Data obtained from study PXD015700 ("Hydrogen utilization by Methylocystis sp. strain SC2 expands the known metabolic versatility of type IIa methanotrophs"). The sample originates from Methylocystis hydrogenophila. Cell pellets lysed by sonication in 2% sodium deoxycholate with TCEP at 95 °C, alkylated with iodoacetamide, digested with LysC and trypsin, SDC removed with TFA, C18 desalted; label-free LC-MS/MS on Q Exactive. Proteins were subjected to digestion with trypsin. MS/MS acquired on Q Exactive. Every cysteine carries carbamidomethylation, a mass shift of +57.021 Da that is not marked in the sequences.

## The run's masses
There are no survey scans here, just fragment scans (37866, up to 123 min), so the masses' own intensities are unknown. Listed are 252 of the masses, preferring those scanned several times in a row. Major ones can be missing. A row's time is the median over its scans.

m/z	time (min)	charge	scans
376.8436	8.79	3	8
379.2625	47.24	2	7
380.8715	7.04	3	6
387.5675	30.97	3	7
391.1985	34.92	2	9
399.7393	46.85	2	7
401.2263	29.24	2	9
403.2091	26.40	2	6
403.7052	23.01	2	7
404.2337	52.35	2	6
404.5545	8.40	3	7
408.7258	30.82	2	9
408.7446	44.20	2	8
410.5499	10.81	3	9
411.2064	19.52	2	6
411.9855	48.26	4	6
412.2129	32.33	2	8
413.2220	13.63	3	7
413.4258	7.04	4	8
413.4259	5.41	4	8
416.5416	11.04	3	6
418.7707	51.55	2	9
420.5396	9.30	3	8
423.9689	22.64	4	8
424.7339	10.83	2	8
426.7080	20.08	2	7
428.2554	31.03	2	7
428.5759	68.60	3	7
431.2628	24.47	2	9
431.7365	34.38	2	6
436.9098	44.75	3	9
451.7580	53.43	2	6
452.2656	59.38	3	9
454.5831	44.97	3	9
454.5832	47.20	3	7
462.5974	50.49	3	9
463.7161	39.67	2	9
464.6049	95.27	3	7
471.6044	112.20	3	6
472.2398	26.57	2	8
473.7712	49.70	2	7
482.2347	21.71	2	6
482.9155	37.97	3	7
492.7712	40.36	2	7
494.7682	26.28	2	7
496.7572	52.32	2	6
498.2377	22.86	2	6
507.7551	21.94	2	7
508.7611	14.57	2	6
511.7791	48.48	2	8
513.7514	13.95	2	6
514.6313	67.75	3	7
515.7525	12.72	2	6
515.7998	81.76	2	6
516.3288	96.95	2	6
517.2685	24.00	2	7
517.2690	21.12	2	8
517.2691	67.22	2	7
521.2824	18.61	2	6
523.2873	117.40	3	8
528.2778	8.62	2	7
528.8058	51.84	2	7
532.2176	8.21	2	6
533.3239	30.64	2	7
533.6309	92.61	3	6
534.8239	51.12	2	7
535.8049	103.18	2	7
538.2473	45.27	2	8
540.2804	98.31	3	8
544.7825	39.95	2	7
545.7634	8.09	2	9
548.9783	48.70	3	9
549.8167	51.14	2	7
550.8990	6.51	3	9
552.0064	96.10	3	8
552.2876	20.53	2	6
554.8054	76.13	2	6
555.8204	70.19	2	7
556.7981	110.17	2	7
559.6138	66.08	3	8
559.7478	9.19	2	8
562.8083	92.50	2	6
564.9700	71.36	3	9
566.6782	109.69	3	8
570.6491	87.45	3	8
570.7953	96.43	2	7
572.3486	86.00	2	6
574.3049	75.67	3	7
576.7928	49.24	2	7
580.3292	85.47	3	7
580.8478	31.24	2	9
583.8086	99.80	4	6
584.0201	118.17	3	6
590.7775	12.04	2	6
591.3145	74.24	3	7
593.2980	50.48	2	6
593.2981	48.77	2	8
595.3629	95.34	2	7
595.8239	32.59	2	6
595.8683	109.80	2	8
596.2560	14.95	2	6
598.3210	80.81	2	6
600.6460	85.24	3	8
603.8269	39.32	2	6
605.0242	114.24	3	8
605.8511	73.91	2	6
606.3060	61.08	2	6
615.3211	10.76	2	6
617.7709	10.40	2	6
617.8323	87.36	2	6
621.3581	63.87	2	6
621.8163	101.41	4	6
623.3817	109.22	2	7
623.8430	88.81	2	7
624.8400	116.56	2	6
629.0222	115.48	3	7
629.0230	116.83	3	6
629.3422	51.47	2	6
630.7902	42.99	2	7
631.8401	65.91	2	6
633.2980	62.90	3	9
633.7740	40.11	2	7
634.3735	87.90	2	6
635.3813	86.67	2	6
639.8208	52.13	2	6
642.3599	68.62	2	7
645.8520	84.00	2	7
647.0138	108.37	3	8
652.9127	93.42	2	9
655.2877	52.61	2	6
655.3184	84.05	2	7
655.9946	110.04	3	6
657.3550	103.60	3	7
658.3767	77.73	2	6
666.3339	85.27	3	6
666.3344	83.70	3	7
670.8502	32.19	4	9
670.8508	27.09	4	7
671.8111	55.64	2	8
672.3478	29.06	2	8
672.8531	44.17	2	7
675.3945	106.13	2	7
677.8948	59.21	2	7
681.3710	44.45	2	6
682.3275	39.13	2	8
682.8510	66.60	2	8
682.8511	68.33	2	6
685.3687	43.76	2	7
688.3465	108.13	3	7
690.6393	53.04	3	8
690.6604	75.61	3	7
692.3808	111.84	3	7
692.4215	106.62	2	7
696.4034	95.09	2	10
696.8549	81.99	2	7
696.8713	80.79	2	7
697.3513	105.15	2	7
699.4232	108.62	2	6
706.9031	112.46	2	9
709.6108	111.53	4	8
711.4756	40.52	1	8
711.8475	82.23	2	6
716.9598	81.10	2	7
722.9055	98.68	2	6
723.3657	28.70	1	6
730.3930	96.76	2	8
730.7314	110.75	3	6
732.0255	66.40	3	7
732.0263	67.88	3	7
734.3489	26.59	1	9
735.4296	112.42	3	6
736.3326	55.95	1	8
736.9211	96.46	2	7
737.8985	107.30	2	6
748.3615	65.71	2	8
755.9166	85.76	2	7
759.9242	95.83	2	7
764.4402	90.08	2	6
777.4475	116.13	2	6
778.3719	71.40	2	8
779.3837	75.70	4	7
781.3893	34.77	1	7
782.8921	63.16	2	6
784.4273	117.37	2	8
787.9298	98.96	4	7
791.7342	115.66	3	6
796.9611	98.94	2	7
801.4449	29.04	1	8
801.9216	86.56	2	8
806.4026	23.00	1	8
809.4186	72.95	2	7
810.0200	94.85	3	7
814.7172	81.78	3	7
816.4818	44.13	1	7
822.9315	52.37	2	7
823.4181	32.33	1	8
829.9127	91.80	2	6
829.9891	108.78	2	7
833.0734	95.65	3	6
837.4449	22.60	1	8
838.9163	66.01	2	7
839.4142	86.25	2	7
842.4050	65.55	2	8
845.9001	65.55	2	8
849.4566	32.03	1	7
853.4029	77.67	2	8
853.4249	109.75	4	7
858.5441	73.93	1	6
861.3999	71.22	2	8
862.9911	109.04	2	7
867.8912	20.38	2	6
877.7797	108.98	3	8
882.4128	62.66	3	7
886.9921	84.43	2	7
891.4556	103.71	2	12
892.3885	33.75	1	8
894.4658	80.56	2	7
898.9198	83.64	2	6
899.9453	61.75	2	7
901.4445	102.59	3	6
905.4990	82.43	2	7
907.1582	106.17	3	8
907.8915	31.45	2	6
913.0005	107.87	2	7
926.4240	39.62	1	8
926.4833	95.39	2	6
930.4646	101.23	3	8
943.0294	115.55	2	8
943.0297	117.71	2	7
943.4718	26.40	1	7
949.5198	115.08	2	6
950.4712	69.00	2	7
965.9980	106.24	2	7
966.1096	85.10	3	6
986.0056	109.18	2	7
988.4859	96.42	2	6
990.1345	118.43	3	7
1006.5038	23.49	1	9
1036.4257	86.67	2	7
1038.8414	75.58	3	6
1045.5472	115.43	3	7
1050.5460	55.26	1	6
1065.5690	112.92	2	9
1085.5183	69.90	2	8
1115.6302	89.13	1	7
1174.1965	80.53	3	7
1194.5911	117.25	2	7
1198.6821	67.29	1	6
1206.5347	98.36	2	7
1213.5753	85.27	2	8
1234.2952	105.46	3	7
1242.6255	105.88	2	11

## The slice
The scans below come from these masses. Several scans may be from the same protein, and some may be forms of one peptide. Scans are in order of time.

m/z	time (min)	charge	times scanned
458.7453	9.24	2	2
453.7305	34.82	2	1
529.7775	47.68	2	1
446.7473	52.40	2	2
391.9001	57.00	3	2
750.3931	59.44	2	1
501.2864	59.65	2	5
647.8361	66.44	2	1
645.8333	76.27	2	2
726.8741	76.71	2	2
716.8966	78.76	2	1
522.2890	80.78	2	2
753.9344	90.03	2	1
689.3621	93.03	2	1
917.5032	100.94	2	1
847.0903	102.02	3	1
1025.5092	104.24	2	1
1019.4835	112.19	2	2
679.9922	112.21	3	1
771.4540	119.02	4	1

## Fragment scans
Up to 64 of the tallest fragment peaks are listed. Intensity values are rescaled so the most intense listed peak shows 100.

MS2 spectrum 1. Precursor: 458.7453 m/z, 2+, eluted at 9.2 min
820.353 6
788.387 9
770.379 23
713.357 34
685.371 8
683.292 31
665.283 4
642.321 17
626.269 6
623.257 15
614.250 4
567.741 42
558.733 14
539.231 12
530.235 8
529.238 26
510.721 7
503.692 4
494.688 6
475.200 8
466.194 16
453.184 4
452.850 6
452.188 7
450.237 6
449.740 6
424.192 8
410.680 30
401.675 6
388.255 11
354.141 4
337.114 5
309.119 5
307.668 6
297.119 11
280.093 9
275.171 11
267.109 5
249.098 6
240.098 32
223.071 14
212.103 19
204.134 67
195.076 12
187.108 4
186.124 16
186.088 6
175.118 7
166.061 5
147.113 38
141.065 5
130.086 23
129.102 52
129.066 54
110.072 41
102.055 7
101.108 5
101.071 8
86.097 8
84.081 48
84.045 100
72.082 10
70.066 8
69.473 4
Peaks accounted for: 147.113 y1 +K | 204.134 y2 +G | 275.171 y3 +A | 388.255 y4 +L | 129.066 b2 +AG | 529.238 b5 +RED | 642.321 b6 +L | 713.357 b7 +A | 770.379 b8 +G | 129.102 y1-H2O | 130.086 y1-NH3 | 186.124 y2-H2O | 187.108 y2-NH3 | 101.071 a2 | 449.740 precursor-H2O^2 | 450.237 precursor-NH3^2 | 84.045 imm E-H2O | 84.081 imm K-NH3 | 86.097 imm L/I | 101.108 imm K | 102.055 imm E
Sequences that fit: {"AGREDLAGK": "99%"}
From: GatB/YqeY domain-containing protein (F7D13_01865, A0ABX6EDB2, Methylocystis rosea)

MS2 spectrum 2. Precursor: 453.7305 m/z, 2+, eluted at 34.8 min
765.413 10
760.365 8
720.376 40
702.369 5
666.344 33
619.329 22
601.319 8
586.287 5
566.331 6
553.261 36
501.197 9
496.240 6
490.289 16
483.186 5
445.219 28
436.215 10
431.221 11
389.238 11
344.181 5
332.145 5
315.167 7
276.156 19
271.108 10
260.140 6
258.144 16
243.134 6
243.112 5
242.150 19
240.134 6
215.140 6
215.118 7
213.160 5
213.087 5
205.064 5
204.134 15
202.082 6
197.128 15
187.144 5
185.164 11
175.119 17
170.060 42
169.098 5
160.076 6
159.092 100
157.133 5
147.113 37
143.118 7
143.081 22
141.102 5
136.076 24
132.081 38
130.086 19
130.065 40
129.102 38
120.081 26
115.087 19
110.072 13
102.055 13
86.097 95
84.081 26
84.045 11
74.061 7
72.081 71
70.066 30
Peaks accounted for: 147.113 y1 +K | 276.156 y2 +E | 389.238 y3 +L | 490.289 y4 +T | 619.329 y5 +E | 720.376 y6 +T | 129.102 y1-H2O | 130.086 y1-NH3 | 258.144 y2-H2O | 601.319 y5-H2O | 702.369 y6-H2O | 260.140 a2 | 445.219 precursor-NH3^2 | 332.145 int. TET | 344.181 int. ETL | 74.061 imm T | 84.045 imm E-H2O | 84.081 imm K-NH3 | 86.097 imm L/I | 102.055 imm E | 159.092 imm W
Sequences that fit: {"WTETLEK": "99%"}
From: Uncharacterized protein (EHO51_00745, A0A3G8M2Z7, Methylocystis rosea)
Apparently also in the isolation window: AAVLGYEGK [z=2] - 143.081 b2 | 204.134 y2 | 242.150 b3 | 496.240 y4 | 553.261 y5 | 666.344 y6 | 765.413 y7

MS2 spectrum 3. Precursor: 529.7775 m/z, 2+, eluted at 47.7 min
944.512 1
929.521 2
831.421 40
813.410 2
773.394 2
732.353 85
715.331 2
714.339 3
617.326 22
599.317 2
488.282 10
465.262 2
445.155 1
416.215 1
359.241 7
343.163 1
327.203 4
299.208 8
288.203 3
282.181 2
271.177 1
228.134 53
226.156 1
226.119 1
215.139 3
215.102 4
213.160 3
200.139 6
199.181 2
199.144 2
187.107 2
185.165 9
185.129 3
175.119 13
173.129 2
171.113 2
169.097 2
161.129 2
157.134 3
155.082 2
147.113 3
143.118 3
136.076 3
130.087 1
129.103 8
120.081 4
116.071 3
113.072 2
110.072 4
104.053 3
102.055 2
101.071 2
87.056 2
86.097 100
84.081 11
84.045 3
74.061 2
Peaks accounted for: 175.119 y1 +R | 288.203 y2 +L | 359.241 y3 +A | 488.282 y4 +E | 617.326 y5 +E | 732.353 y6 +D | 831.421 y7 +V | 416.215 y7^2 | 944.512 y8 +L | 228.134 b3 +GGL | 327.203 b4 +V | 271.177 y2-NH3 | 599.317 y5-H2O | 714.339 y6-H2O | 715.331 y6-NH3 | 813.410 y7-H2O | 87.056 a2 | 200.139 a3 | 299.208 a4 | 143.118 int. GL-CO | 157.134 int. AL-CO | 171.113 int. GL | 185.129 int. AL | 185.165 int. LV-CO | 187.107 int. VD-CO | 213.160 int. LV | 215.102 int. VD | 445.155 int. DEEA | 84.045 imm E-H2O | 86.097 imm L/I | 102.055 imm E
Sequences that fit: {"GGLVDEEALR": "99%"}
From: D-3-phosphoglycerate dehydrogenase (EHO51_13175, A0A3G8M8E8, Methylocystis rosea)

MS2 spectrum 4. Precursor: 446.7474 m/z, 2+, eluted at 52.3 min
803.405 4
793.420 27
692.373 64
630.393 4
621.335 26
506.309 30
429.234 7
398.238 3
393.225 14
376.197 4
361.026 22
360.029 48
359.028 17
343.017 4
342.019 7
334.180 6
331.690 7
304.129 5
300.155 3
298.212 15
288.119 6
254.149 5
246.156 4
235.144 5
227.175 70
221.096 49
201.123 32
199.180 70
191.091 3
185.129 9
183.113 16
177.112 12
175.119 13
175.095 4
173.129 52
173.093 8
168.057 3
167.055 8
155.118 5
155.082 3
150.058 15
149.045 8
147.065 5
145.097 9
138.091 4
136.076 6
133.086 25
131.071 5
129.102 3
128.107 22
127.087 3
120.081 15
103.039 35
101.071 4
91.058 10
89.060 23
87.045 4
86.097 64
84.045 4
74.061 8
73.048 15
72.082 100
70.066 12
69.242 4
Peaks accounted for: 175.119 y1 +R | 246.156 y2 +A | 393.225 y3 +F | 506.309 y4 +I | 621.335 y5 +D | 692.373 y6 +A | 793.420 y7 +T | 201.123 b2 +VT | 376.197 y3-NH3 | 183.113 b2-H2O | 254.149 b3-H2O | 173.129 a2 | 145.097 int. TA-CO | 155.082 int. TA-H2O | 173.093 int. TA | 288.119 int. TAD | 300.155 int. ADI | 72.082 imm V | 74.061 imm T | 86.097 imm L/I | 120.081 imm F
Sequences that fit: {"VTADIFAR": "99%"}
From: D-3-phosphoglycerate dehydrogenase (EHO51_13175, A0A3G8M8E8, Methylocystis rosea)

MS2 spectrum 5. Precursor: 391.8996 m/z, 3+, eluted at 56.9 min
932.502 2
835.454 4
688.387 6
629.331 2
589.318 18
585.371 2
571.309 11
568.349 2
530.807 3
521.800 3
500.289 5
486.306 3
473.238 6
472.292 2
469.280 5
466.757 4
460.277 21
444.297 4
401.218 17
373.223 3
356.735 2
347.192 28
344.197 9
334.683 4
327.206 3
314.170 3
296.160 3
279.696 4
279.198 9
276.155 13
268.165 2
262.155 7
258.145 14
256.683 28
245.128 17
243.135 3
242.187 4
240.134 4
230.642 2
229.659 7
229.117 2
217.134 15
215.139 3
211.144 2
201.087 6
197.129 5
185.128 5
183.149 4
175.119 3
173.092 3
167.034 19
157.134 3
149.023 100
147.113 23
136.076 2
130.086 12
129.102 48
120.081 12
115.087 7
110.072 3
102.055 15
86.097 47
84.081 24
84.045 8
Peaks accounted for: 147.113 y1 +K | 276.155 y2 +E | 347.192 y3 +A | 460.277 y4 +L | 230.642 y4^2 | 589.318 y5 +E | 688.387 y6 +V | 835.454 y7 +F | 932.502 y8 +P | 466.757 y8^2 | 530.807 y9^2 +K | 242.187 b2 +LK | 486.306 b4 +PF | 585.371 b5 +V | 129.102 y1-H2O | 130.086 y1-NH3 | 258.145 y2-H2O | 571.309 y5-H2O | 521.800 y9-H2O^2 | 469.280 b4-NH3 | 568.349 b5-NH3 | 296.160 int. ELA-H2O | 314.170 int. ELA | 344.197 int. PFV | 373.223 int. KPF | 472.292 int. KPFV | 473.238 int. PFVE | 84.045 imm E-H2O | 84.081 imm K-NH3 | 86.097 imm L/I | 102.055 imm E | 120.081 imm F
Sequences that fit: {"LKPFVELAEK": "99%"}
From: D-3-phosphoglycerate dehydrogenase (EHO51_13175, A0A3G8M8E8, Methylocystis rosea)

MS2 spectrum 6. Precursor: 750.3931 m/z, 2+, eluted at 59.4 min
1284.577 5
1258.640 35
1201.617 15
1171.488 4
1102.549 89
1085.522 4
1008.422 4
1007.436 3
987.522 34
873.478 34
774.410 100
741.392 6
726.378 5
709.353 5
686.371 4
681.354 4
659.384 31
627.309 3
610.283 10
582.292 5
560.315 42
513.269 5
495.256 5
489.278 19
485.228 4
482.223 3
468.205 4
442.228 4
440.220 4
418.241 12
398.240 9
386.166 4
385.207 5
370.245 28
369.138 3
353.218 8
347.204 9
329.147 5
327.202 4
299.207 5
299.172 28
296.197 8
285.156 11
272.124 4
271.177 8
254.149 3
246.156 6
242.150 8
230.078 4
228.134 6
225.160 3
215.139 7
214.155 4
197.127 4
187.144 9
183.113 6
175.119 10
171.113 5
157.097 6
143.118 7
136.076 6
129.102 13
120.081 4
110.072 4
Peaks accounted for: 175.119 y1 +R | 246.156 y2 +A | 347.204 y3 +T | 418.241 y4 +A | 489.278 y5 +A | 560.315 y6 +A | 659.384 y7 +V | 774.410 y8 +D | 873.478 y9 +V | 987.522 y10 +N | 1102.549 y11 +D | 1201.617 y12 +V | 1258.640 y13 +G | 686.371 y14^2 +I | 242.150 b3 +AGI | 299.172 b4 +G | 398.240 b5 +V | 513.269 b6 +D | 627.309 b7 +N | 726.378 b8 +V | 1085.522 y11-NH3 | 495.256 b6-H2O | 610.283 b7-NH3 | 709.353 b8-NH3 | 214.155 a3 | 271.177 a4 | 370.245 a5 | 741.392 precursor-H2O^2 | 129.102 int. GV-CO | 143.118 int. GI-CO | 157.097 int. GV | 171.113 int. GI | 228.134 int. GIG | 230.078 int. DN | 272.124 int. GVD | 327.202 int. GIGV | 329.147 int. VDN | 385.207 int. IGVD | 386.166 int. GVDN
Sequences that fit: {"AGIGVDNVDVAAATAR": "99%"}
From: D-3-phosphoglycerate dehydrogenase (EHO51_13175, A0A3G8M8E8, Methylocystis rosea)

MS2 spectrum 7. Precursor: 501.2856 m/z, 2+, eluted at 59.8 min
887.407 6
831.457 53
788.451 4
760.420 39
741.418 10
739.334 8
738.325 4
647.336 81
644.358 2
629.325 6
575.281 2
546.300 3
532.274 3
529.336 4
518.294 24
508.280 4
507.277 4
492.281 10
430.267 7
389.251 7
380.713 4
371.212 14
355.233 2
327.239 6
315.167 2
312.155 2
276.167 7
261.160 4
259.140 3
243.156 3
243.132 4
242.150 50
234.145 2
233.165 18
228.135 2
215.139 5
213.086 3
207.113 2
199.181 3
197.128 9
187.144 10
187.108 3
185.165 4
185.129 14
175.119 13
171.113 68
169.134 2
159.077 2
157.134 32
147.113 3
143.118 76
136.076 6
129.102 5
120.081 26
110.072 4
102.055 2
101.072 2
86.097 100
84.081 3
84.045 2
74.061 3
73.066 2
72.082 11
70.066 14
Peaks accounted for: 175.119 y1 +R | 276.167 y2 +T | 389.251 y3 +I | 518.294 y4 +E | 647.336 y5 +E | 760.420 y6 +I | 380.713 y6^2 | 831.457 y7 +A | 171.113 b2 +GL | 242.150 b3 +A | 355.233 b4 +I | 259.140 y2-NH3 | 629.325 y5-H2O | 315.167 y5-H2O^2 | 143.118 a2 | 327.239 a4 | 492.281 precursor-H2O^2 | 157.134 int. LA-CO | 185.129 int. LA | 187.144 int. IT-CO | 197.128 int. IT-H2O | 215.139 int. IT | 243.132 int. IE | 74.061 imm T | 84.045 imm E-H2O | 86.097 imm L/I | 102.055 imm E
Sequences that fit: {"GLAIEEITR": "99%"}
From: D-3-phosphoglycerate dehydrogenase (EHO51_13175, A0A3G8M8E8, Methylocystis rosea)
Apparently also in the isolation window: IFPDVPVSK [z=2] - 147.113 y1 | 234.145 y2 | 261.160 b2 | 430.267 y4 | 529.336 y5 | 644.358 y6 | 741.418 y7

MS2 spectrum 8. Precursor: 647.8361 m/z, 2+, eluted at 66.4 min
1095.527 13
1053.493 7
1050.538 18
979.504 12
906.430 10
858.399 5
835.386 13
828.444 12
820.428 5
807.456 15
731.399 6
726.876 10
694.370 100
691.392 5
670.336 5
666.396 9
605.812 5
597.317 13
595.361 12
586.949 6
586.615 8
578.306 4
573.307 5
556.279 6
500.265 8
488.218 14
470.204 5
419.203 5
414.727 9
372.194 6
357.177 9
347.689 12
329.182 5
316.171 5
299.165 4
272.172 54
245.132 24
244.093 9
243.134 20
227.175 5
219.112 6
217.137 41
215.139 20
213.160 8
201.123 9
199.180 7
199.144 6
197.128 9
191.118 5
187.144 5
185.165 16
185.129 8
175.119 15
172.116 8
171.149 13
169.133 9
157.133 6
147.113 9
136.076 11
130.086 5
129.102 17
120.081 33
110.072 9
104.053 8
Peaks accounted for: 175.119 y1 +R | 500.265 y4 +PPM | 597.317 y5 +P | 694.370 y6 +P | 347.689 y6^2 | 807.456 y7 +I | 979.504 y9 +GD | 1050.538 y10 +A | 245.132 b2 +ML | 316.171 b3 +A | 488.218 b5 +GD | 573.307 y11-H2O^2 | 470.204 b5-H2O | 217.137 a2 | 244.093 int. AGD | 357.177 int. LAGD | 104.053 imm M
Sequences that fit: {"MLAGDIPPPPMR": "99%"}
From: Uncharacterized protein (EHO51_00745, A0A3G8M2Z7, Methylocystis rosea)

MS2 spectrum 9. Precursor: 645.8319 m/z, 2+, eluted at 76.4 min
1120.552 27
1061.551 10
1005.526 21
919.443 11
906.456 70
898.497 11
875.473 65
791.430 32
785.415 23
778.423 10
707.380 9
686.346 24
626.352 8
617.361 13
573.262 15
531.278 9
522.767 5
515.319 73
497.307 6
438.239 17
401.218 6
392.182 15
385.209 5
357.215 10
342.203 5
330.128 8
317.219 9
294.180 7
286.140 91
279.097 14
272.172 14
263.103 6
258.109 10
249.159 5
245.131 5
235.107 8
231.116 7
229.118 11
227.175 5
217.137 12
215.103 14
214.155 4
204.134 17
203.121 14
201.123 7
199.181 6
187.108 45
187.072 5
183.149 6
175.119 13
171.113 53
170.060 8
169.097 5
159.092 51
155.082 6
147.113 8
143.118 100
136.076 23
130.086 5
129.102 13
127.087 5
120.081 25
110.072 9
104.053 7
Peaks accounted for: 147.113 y1 +K | 204.134 y2 +G | 317.219 y3 +L | 515.319 y5 +PT | 791.430 y7 +FE | 906.456 y8 +D | 1005.526 y9 +V | 1120.552 y10 +D | 171.113 b2 +GL | 286.140 b3 +D | 385.209 b4 +V | 129.102 y1-H2O | 130.086 y1-NH3 | 187.108 y2-NH3 | 497.307 y5-H2O | 626.352 y6-H2O | 143.118 a2 | 357.215 a4 | 201.123 int. LD-CO | 215.103 int. DV | 229.118 int. LD | 235.107 int. DF-CO | 263.103 int. DF | 330.128 int. DVD | 120.081 imm F
Sequences that fit: {"GLDVDFEPTLGK": "99%"}
From: D-3-phosphoglycerate dehydrogenase (EHO51_13175, A0A3G8M8E8, Methylocystis rosea)
Apparently also in the isolation window: YDILVIGDEPR [z=2] - 175.119 y1 | 272.172 y2 | 279.097 b2 | 392.182 b3 | 401.218 y3 | 573.262 y5 | 686.346 y6 | 785.415 y7 | 898.497 y8

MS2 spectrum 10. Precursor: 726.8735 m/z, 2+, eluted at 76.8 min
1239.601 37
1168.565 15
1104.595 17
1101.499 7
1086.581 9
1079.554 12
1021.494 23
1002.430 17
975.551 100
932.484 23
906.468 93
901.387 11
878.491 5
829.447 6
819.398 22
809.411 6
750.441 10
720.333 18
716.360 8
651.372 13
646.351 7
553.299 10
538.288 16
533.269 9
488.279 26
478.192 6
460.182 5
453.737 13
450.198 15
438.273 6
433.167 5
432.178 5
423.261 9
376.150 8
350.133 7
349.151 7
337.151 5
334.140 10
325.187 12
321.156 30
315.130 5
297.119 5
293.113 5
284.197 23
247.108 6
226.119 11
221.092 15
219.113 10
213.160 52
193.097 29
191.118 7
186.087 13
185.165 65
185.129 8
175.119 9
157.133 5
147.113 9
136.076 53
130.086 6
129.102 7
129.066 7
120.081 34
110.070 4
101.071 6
Peaks accounted for: 175.119 y1 +R | 533.269 y4 +TQE | 646.351 y5 +L | 809.411 y6 +Y | 906.468 y7 +P | 453.737 y7^2 | 1021.494 y8 +D | 1168.565 y9 +F | 1239.601 y10 +A | 213.160 b2 +VI | 284.197 b3 +A | 185.165 a2 | 157.133 int. IA-CO | 185.129 int. IA | 191.118 int. AF-CO | 219.113 int. AF | 334.140 int. AFD | 376.150 int. DPY | 101.071 imm Q | 120.081 imm F | 136.076 imm Y
Sequences that fit: {"VIAFDPYLTQER as its M+1 isotope": "90%"}
From: D-3-phosphoglycerate dehydrogenase (EHO51_13175, A0A3G8M8E8, Methylocystis rosea)

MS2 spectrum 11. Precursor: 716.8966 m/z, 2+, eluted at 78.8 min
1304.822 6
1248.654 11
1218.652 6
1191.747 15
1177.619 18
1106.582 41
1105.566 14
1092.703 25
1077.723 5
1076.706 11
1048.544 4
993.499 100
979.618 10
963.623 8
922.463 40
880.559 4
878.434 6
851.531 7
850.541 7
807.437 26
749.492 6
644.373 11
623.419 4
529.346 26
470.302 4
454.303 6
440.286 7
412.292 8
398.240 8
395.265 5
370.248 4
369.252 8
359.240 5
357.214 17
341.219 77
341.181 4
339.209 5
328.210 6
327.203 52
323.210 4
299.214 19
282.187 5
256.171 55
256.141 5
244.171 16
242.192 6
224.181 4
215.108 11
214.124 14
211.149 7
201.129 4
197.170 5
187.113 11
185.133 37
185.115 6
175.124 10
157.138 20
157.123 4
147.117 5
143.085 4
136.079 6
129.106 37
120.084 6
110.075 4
Peaks accounted for: 359.240 y3 +AIR | 529.346 y5 +GL | 644.373 y6 +D | 807.437 y7 +Y | 922.463 y8 +D | 993.499 y9 +A | 1106.582 y10 +I | 1177.619 y11 +A | 1248.654 y12 +A | 327.203 b4 | 440.286 b5 +I | 412.292 a5
Sequences that fit: {"LAAAIADYDGLAIR": "90%"}
From: D-3-phosphoglycerate dehydrogenase (EHO51_13175, A0A3G8M8E8, Methylocystis rosea)

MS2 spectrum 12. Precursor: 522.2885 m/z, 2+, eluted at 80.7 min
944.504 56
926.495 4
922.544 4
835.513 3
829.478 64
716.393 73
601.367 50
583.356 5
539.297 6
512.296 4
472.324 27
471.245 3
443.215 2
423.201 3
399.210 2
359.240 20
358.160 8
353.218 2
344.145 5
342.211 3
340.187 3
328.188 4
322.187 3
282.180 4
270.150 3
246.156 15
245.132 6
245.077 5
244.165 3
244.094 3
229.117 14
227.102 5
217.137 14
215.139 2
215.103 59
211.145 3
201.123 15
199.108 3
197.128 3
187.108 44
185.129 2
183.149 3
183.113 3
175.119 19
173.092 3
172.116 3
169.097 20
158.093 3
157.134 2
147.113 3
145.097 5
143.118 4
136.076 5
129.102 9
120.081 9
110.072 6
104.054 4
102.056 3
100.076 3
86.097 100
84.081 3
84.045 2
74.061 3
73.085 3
Peaks accounted for: 175.119 y1 +R | 246.156 y2 +A | 359.240 y3 +L | 472.324 y4 +L | 601.367 y5 +E | 716.393 y6 +D | 829.478 y7 +L | 944.504 y8 +D | 215.103 b2 +VD | 328.188 b3 +L | 443.215 b4 +D | 158.093 y1-NH3 | 342.211 y3-NH3 | 583.356 y5-H2O | 926.495 y8-H2O | 187.108 a2 | 157.134 int. LA-CO | 185.129 int. LA | 201.123 int. DL-CO | 229.117 int. DL | 245.077 int. DE | 344.145 int. DLD | 358.160 int. LDE | 471.245 int. LDEL | 84.045 imm E-H2O | 86.097 imm L/I | 102.056 imm E
Sequences that fit: {"VDLDELLAR": "99%"}
From: D-3-phosphoglycerate dehydrogenase (EHO51_13175, A0A3G8M8E8, Methylocystis rosea)

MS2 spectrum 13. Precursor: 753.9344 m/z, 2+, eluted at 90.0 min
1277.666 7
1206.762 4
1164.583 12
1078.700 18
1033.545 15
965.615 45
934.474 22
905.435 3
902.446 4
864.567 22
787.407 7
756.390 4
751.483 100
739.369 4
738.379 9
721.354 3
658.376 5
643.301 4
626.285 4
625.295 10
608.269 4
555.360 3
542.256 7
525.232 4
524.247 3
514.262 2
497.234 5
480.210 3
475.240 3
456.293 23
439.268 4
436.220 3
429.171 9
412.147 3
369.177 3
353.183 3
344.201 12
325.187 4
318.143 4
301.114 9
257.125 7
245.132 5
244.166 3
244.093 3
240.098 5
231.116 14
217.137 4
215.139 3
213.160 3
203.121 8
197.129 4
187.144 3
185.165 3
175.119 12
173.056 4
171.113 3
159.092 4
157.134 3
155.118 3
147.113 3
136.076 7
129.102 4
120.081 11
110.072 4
Peaks accounted for: 175.119 y1 +R | 456.293 y4 +PAL | 555.360 y5 +V | 751.483 y7 +PV | 864.567 y8 +L | 965.615 y9 +T | 1078.700 y10 +L | 1206.762 y11 +Q | 173.056 b2 +GD | 301.114 b3 +Q | 429.171 b4 +Q | 542.256 b5 +L | 643.301 b6 +T | 756.390 b7 +L | 439.268 y4-NH3 | 412.147 b4-NH3 | 524.247 b5-H2O | 525.232 b5-NH3 | 625.295 b6-H2O | 626.285 b6-NH3 | 738.379 b7-H2O | 739.369 b7-NH3 | 514.262 a5 | 187.144 int. LT-CO | 197.129 int. PV | 215.139 int. LT | 244.093 int. DQ | 257.125 int. QQ
Sequences that fit: {"GDQQLTLPVVPALR": "99%"}
From: RIP metalloprotease (EHO51_03370, A0A3G8M1J0, Methylocystis rosea)
Apparently also in the isolation window: VMLMVFEQNLQR [z=2] - 231.116 b2 | 344.201 b3 | 475.240 b4 | 787.407 y6 | 934.474 y7 | 1033.545 y8 | 1164.583 y9 | 1277.666 y10

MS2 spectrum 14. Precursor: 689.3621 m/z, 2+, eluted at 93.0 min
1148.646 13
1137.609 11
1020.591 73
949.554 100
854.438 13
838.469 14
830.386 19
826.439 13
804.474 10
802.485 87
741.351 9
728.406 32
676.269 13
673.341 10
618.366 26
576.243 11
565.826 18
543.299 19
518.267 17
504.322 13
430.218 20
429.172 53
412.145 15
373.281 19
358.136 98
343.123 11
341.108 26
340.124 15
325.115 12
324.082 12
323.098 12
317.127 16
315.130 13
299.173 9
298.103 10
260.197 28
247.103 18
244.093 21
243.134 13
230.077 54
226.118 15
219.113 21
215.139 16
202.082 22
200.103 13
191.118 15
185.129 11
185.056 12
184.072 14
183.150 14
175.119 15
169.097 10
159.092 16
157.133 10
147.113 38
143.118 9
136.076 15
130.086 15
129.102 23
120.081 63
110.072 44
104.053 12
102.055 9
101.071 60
Peaks accounted for: 147.113 y1 +K | 260.197 y2 +L | 373.281 y3 +L | 504.322 y4 +M | 618.366 y5 +N | 802.485 y7 +IA | 949.554 y8 +F | 1020.591 y9 +A | 1148.646 y10 +Q | 230.077 b2 +ND | 358.136 b3 +Q | 429.172 b4 +A | 576.243 b5 +F | 129.102 y1-H2O | 130.086 y1-NH3 | 340.124 b3-H2O | 341.108 b3-NH3 | 412.145 b4-NH3 | 202.082 a2 | 157.133 int. IA-CO | 185.129 int. IA | 191.118 int. AF-CO | 200.103 int. QA | 219.113 int. AF | 244.093 int. DQ | 299.173 int. IAN | 315.130 int. DQA | 317.127 int. ANM | 101.071 imm Q | 104.053 imm M | 120.081 imm F
Sequences that fit: {"NDQAFIANMLLK": "99%"}
From: Uncharacterized protein (EHO51_00745, A0A3G8M2Z7, Methylocystis rosea)

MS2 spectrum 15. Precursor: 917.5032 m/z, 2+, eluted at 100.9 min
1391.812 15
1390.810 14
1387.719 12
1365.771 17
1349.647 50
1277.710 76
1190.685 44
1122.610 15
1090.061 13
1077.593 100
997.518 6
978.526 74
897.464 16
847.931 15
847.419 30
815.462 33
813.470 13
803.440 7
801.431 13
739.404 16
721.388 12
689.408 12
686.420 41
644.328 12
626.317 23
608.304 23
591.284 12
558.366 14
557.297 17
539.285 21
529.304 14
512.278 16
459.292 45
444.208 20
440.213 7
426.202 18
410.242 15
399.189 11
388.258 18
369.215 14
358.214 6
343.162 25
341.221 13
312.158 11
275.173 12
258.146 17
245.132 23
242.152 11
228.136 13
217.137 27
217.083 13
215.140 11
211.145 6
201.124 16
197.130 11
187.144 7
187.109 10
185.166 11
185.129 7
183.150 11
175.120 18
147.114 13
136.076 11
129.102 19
Peaks accounted for: 147.114 y1 +K | 275.173 y2 +Q | 388.258 y3 +L | 459.292 y4 +A | 558.366 y5 +V | 686.420 y7 +GA | 815.462 y8 +E | 978.526 y9 +Y | 1077.593 y10 +V | 1190.685 y11 +I | 1277.710 y12 +S | 1390.810 y13 +L | 228.136 b3 +AGV | 343.162 b4 +D | 444.208 b5 +T | 557.297 b6 +L | 644.328 b7 +S | 129.102 y1-H2O | 258.146 y2-NH3 | 426.202 b5-H2O | 539.285 b6-H2O | 626.317 b7-H2O | 739.404 b8-H2O | 529.304 a6 | 185.129 int. AL | 187.144 int. TL-CO | 197.130 int. TL-H2O | 201.124 int. LS | 215.140 int. TL | 217.083 int. DT | 242.152 int. LQ | 136.076 imm Y | 1391.812 y13 iso1
Sequences that fit: {"AGVDTLSIVYEGAVALQK": "99%"}
From: D-3-phosphoglycerate dehydrogenase (EHO51_13175, A0A3G8M8E8, Methylocystis rosea)

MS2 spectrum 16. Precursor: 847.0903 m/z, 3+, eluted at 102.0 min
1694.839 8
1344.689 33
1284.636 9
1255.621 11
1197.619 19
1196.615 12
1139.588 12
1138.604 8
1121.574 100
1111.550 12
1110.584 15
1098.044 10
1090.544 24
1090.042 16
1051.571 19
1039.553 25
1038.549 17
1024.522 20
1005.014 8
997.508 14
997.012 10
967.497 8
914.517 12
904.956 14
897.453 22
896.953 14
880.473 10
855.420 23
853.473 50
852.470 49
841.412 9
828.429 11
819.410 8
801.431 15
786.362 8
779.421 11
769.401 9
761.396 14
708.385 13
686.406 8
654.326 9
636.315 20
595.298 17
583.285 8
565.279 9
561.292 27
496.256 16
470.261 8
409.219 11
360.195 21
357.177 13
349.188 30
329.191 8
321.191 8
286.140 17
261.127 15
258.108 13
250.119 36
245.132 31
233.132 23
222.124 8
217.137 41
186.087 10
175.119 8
Peaks accounted for: 175.119 y1 +R | 409.219 y3 +SF | 595.298 y4 +W | 708.385 y5 +L | 779.421 y6 +A | 880.473 y7 +T | 967.497 y8 +S | 1024.522 y9 +G | 1121.574 y10 +P | 561.292 y10^2 | 1284.636 y11 +Y | 286.140 b3 +VDA | 357.177 b4 +A | 470.261 b5 +L | 1255.621 b12 | 841.412 precursor-NH3^3 | 258.108 int. DAA
Sequences that fit: {"VDAALTEQLGQEYPGSTALWSFR": "99%"}
From: Uncharacterized protein (EHO51_00745, A0A3G8M2Z7, Methylocystis rosea)
Apparently also in the isolation window: M(ox)LVGESLVGDGNEVAHIDLIMGPR [z=3] - 261.127 b2 | 329.191 y3 | 360.195 b3 | 686.406 y6 | 801.431 y7 | 914.517 y8 | 1051.571 y9

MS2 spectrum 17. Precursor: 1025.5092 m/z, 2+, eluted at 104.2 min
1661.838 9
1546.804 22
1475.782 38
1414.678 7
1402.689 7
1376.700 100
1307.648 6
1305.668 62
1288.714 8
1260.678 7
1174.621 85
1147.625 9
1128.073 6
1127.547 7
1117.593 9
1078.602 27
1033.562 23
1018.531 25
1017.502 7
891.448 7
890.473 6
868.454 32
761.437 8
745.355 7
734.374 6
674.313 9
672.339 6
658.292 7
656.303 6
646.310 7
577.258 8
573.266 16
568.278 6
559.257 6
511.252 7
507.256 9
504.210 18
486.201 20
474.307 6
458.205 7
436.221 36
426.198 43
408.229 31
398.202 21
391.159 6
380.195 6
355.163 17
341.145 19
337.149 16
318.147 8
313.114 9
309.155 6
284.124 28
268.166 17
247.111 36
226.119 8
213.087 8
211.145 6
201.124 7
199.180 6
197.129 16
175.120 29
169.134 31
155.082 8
Peaks accounted for: 175.120 y1 +R | 474.307 y4 +TVV | 761.437 y6 +TW | 890.473 y7 +E | 1018.531 y8 +Q | 1117.593 y9 +V | 1174.621 y10 +G | 1305.668 y11 +M | 1376.700 y12 +A | 1475.782 y13 +V | 1546.804 y14 +A | 1661.838 y15 +D | 318.147 b3 +YGP | 504.210 b5 +AD | 674.313 b7 +AV | 745.355 b8 +A | 486.201 b5-H2O | 656.303 b7-H2O | 155.082 int. GP | 201.124 int. TV | 226.119 int. GPA | 284.124 int. PAD | 341.145 int. GPAD | 355.163 int. PADA
Sequences that fit: {"YGPADAVAMGVQETWTVVR": "99%"}
From: RIP metalloprotease (EHO51_03370, A0A3G8M1J0, Methylocystis rosea)

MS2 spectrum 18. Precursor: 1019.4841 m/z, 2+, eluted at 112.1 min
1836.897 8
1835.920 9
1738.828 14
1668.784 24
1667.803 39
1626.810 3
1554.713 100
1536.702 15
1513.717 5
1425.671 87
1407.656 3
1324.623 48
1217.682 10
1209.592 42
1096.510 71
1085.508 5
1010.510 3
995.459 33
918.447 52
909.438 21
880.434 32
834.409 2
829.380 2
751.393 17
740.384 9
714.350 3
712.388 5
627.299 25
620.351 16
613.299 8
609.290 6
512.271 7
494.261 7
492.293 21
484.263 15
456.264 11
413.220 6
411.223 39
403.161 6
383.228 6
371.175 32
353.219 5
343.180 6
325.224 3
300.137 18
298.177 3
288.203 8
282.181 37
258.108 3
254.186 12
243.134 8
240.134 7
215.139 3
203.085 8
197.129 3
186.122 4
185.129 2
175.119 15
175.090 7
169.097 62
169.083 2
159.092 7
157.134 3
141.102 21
Peaks accounted for: 175.119 y1 +R | 288.203 y2 +L | 492.293 y4 +GF | 620.351 y5 +Q | 751.393 y6 +M | 880.434 y7 +E | 995.459 y8 +D | 1096.510 y9 +T | 1209.592 y10 +L | 1324.623 y11 +D | 1425.671 y12 +T | 1554.713 y13 +E | 1667.803 y14 +I | 834.409 y14^2 | 1738.828 y15 +A | 918.447 y16^2 +P | 203.085 b2 +MA | 300.137 b3 +P | 371.175 b4 +A | 484.263 b5 +I | 613.299 b6 +E | 714.350 b7 +T | 829.380 b8 +D | 1407.656 y12-H2O | 1536.702 y13-H2O | 909.438 y16-H2O^2 | 175.090 a2 | 343.180 a4 | 456.264 a5 | 141.102 int. AP-CO | 157.134 int. AI-CO | 169.097 int. AP | 185.129 int. AI | 197.129 int. LT-H2O | 215.139 int. LT | 240.134 int. APA | 243.134 int. IE | 282.181 int. PAI | 353.219 int. APAI | 411.223 int. PAIE | 512.271 int. PAIET | 627.299 int. PAIETD
Sequences that fit: {"MAPAIETDLTDEMQGFLR": "99%"}
From: Uncharacterized protein (EHO51_00745, A0A3G8M2Z7, Methylocystis rosea)

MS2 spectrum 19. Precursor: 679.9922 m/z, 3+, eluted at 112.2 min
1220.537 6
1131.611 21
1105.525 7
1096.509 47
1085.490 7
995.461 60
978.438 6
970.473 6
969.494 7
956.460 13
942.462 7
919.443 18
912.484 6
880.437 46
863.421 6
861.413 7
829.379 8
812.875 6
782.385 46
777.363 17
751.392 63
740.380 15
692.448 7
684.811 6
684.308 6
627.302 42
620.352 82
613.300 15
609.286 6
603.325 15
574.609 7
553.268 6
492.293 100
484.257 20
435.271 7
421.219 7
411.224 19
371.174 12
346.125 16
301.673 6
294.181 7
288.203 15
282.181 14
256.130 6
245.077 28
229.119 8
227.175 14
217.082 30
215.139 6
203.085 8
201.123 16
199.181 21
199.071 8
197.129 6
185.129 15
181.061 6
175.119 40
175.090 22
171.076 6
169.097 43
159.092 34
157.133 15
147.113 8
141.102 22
Same neutral mass as scan 18, in a different charge state and at about the same time. Shared peaks include scan 18's y1, y2, y4, y5, y6, y7, y8 and y9.
Peaks accounted for: 175.119 y1 +R | 288.203 y2 +L | 435.271 y3 +F | 492.293 y4 +G | 620.352 y5 +Q | 751.392 y6 +M | 880.437 y7 +E | 995.461 y8 +D | 1096.509 y9 +T | 203.085 b2 +MA | 371.174 b4 +PA | 484.257 b5 +I | 613.300 b6 +E | 829.379 b8 +TD | 942.462 b9 +L | 603.325 y5-NH3 | 978.438 y8-NH3 | 861.413 y15-NH3^2 | 175.090 a2 | 141.102 int. AP-CO | 157.133 int. AI-CO | 169.097 int. AP | 185.129 int. AI | 197.129 int. LT-H2O | 199.071 int. TD-H2O | 201.123 int. DL-CO | 215.139 int. LT | 217.082 int. TD | 229.119 int. DL | 245.077 int. DE | 282.181 int. PAI | 346.125 int. ETD | 411.224 int. PAIE | 627.302 int. PAIETD
Sequences that fit: {"MAPAIETDLTDEMQGFLR": "99%"}
From: Uncharacterized protein (EHO51_00745, A0A3G8M2Z7, Methylocystis rosea)

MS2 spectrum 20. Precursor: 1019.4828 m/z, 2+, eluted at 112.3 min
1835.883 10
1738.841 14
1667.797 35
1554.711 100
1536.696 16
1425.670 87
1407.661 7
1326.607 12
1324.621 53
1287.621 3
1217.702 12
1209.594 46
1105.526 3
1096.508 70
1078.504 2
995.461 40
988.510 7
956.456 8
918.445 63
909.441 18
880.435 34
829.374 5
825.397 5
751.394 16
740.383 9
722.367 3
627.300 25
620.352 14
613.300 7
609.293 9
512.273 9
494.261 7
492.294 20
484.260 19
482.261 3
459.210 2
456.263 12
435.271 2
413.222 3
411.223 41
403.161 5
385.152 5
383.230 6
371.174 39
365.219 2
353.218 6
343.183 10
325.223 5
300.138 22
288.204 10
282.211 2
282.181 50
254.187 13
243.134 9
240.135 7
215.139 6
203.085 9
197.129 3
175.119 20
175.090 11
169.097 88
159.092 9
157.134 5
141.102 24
Same precursor as scan 18 and at about the same time. Recurring here: that scan's y9, y10, y11, y12, y13, y14, y15 and y16^2.
Peaks accounted for: 175.119 y1 +R | 288.204 y2 +L | 435.271 y3 +F | 492.294 y4 +G | 620.352 y5 +Q | 751.394 y6 +M | 880.435 y7 +E | 995.461 y8 +D | 1096.508 y9 +T | 1209.594 y10 +L | 1324.621 y11 +D | 1425.670 y12 +T | 1554.711 y13 +E | 1667.797 y14 +I | 1738.841 y15 +A | 1835.883 y16 +P | 918.445 y16^2 | 203.085 b2 +MA | 300.138 b3 +P | 371.174 b4 +A | 484.260 b5 +I | 613.300 b6 +E | 829.374 b8 +TD | 1078.504 y9-H2O | 1407.661 y12-H2O | 1536.696 y13-H2O | 825.397 y14-H2O^2 | 909.441 y16-H2O^2 | 175.090 a2 | 456.263 a5 | 141.102 int. AP-CO | 169.097 int. AP | 197.129 int. LT-H2O | 215.139 int. LT | 240.135 int. APA | 243.134 int. IE | 282.181 int. PAI | 353.218 int. APAI | 411.223 int. PAIE | 459.210 int. IETD | 512.273 int. PAIET | 627.300 int. PAIETD
Sequences that fit: {"MAPAIETDLTDEMQGFLR": "99%"}
From: Uncharacterized protein (EHO51_00745, A0A3G8M2Z7, Methylocystis rosea)

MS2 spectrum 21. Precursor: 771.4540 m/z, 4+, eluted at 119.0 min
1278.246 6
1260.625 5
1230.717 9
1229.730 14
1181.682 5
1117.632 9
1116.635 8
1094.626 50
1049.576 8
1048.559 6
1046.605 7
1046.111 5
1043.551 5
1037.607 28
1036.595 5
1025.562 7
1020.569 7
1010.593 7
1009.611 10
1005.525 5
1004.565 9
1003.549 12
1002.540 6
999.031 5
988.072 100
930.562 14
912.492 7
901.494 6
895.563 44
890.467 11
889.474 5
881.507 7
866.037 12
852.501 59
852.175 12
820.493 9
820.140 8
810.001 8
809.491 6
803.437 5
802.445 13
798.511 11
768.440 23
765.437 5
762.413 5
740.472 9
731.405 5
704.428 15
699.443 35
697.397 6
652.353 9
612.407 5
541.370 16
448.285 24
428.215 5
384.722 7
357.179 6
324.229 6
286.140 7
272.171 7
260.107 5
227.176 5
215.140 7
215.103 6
Peaks accounted for: 541.370 y5 | 612.407 y6 +A | 699.443 y7 +S | 798.511 y8 +V | 895.563 y9 +P | 448.285 y9^2 | 1009.611 y10 +N | 697.397 b7 | 768.440 b8 +A | 384.722 b8^2 | 881.507 b9 +I | 1025.562 b11 +SG | 704.428 b14^2 +LLR | 809.491 b16^2 +PI | 866.037 b17^2 +L | 930.562 b18^2 +E | 988.072 b19^2 +D | 1037.607 b20^2 +V | 1094.626 b21^2 +N | 215.103 int. DV | 227.176 int. LL | 324.229 int. PIL
Sequences that fit: {"TRPISAAAISGLLRPILEDVNPVSAPILAK": "99%"}
From: D-3-phosphoglycerate dehydrogenase (EHO51_13175, A0A3G8M8E8, Methylocystis rosea)

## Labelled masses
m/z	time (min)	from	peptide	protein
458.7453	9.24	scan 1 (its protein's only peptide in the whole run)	AGREDLAGK	GatB/YqeY domain-containing protein (A0ABX6EDB2) (rests on one peptide)
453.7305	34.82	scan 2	WTETLEK	Uncharacterized protein (A0A3G8M2Z7)
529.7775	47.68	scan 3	GGLVDEEALR	D-3-phosphoglycerate dehydrogenase (A0A3G8M8E8)
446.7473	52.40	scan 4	VTADIFAR	D-3-phosphoglycerate dehydrogenase (A0A3G8M8E8)
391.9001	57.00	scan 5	LKPFVELAEK	D-3-phosphoglycerate dehydrogenase (A0A3G8M8E8)
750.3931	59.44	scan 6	AGIGVDNVDVAAATAR	D-3-phosphoglycerate dehydrogenase (A0A3G8M8E8)
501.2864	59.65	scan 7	GLAIEEITR	D-3-phosphoglycerate dehydrogenase (A0A3G8M8E8)
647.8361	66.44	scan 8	MLAGDIPPPPMR	Uncharacterized protein (A0A3G8M2Z7)
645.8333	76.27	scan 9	GLDVDFEPTLGK	D-3-phosphoglycerate dehydrogenase (A0A3G8M8E8)
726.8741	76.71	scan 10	VIAFDPYLTQER as its M+1 isotope	D-3-phosphoglycerate dehydrogenase (A0A3G8M8E8)
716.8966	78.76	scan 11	LAAAIADYDGLAIR	D-3-phosphoglycerate dehydrogenase (A0A3G8M8E8)
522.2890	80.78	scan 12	VDLDELLAR	D-3-phosphoglycerate dehydrogenase (A0A3G8M8E8)
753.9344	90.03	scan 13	GDQQLTLPVVPALR	RIP metalloprotease (A0A3G8M1J0)
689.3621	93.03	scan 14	NDQAFIANMLLK	Uncharacterized protein (A0A3G8M2Z7)
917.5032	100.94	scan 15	AGVDTLSIVYEGAVALQK	D-3-phosphoglycerate dehydrogenase (A0A3G8M8E8)
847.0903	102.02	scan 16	VDAALTEQLGQEYPGSTALWSFR	Uncharacterized protein (A0A3G8M2Z7)
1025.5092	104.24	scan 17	YGPADAVAMGVQETWTVVR	RIP metalloprotease (A0A3G8M1J0)
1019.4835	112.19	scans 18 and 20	MAPAIETDLTDEMQGFLR	Uncharacterized protein (A0A3G8M2Z7)
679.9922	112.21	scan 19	MAPAIETDLTDEMQGFLR	Uncharacterized protein (A0A3G8M2Z7)
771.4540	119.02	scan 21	TRPISAAAISGLLRPILEDVNPVSAPILAK	D-3-phosphoglycerate dehydrogenase (A0A3G8M8E8)

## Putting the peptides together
- Scans 2, 8, 14, 16, 18, 19 and 20: 5 peptides of Uncharacterized protein (EHO51_00745, A0A3G8M2Z7, Methylocystis rosea). These scans cover residues 96-118, 138-149, 185-191 and 215-244 of its 250 residues.
- Scans 3, 4, 5, 6, 7, 9, 10, 11, 12, 15 and 21: 11 peptides of D-3-phosphoglycerate dehydrogenase (EHO51_13175, A0A3G8M8E8, Methylocystis rosea). These scans cover residues 23-34, 39-52, 57-64, 74-89, 169-180, 189-197, 235-244, 327-336, 347-394 and 397-405 of its 528 residues.
- Scans 13 and 17: 2 peptides of RIP metalloprotease (EHO51_03370, A0A3G8M1J0, Methylocystis rosea). These scans cover residues 199-212 and 242-260 of its 384 residues.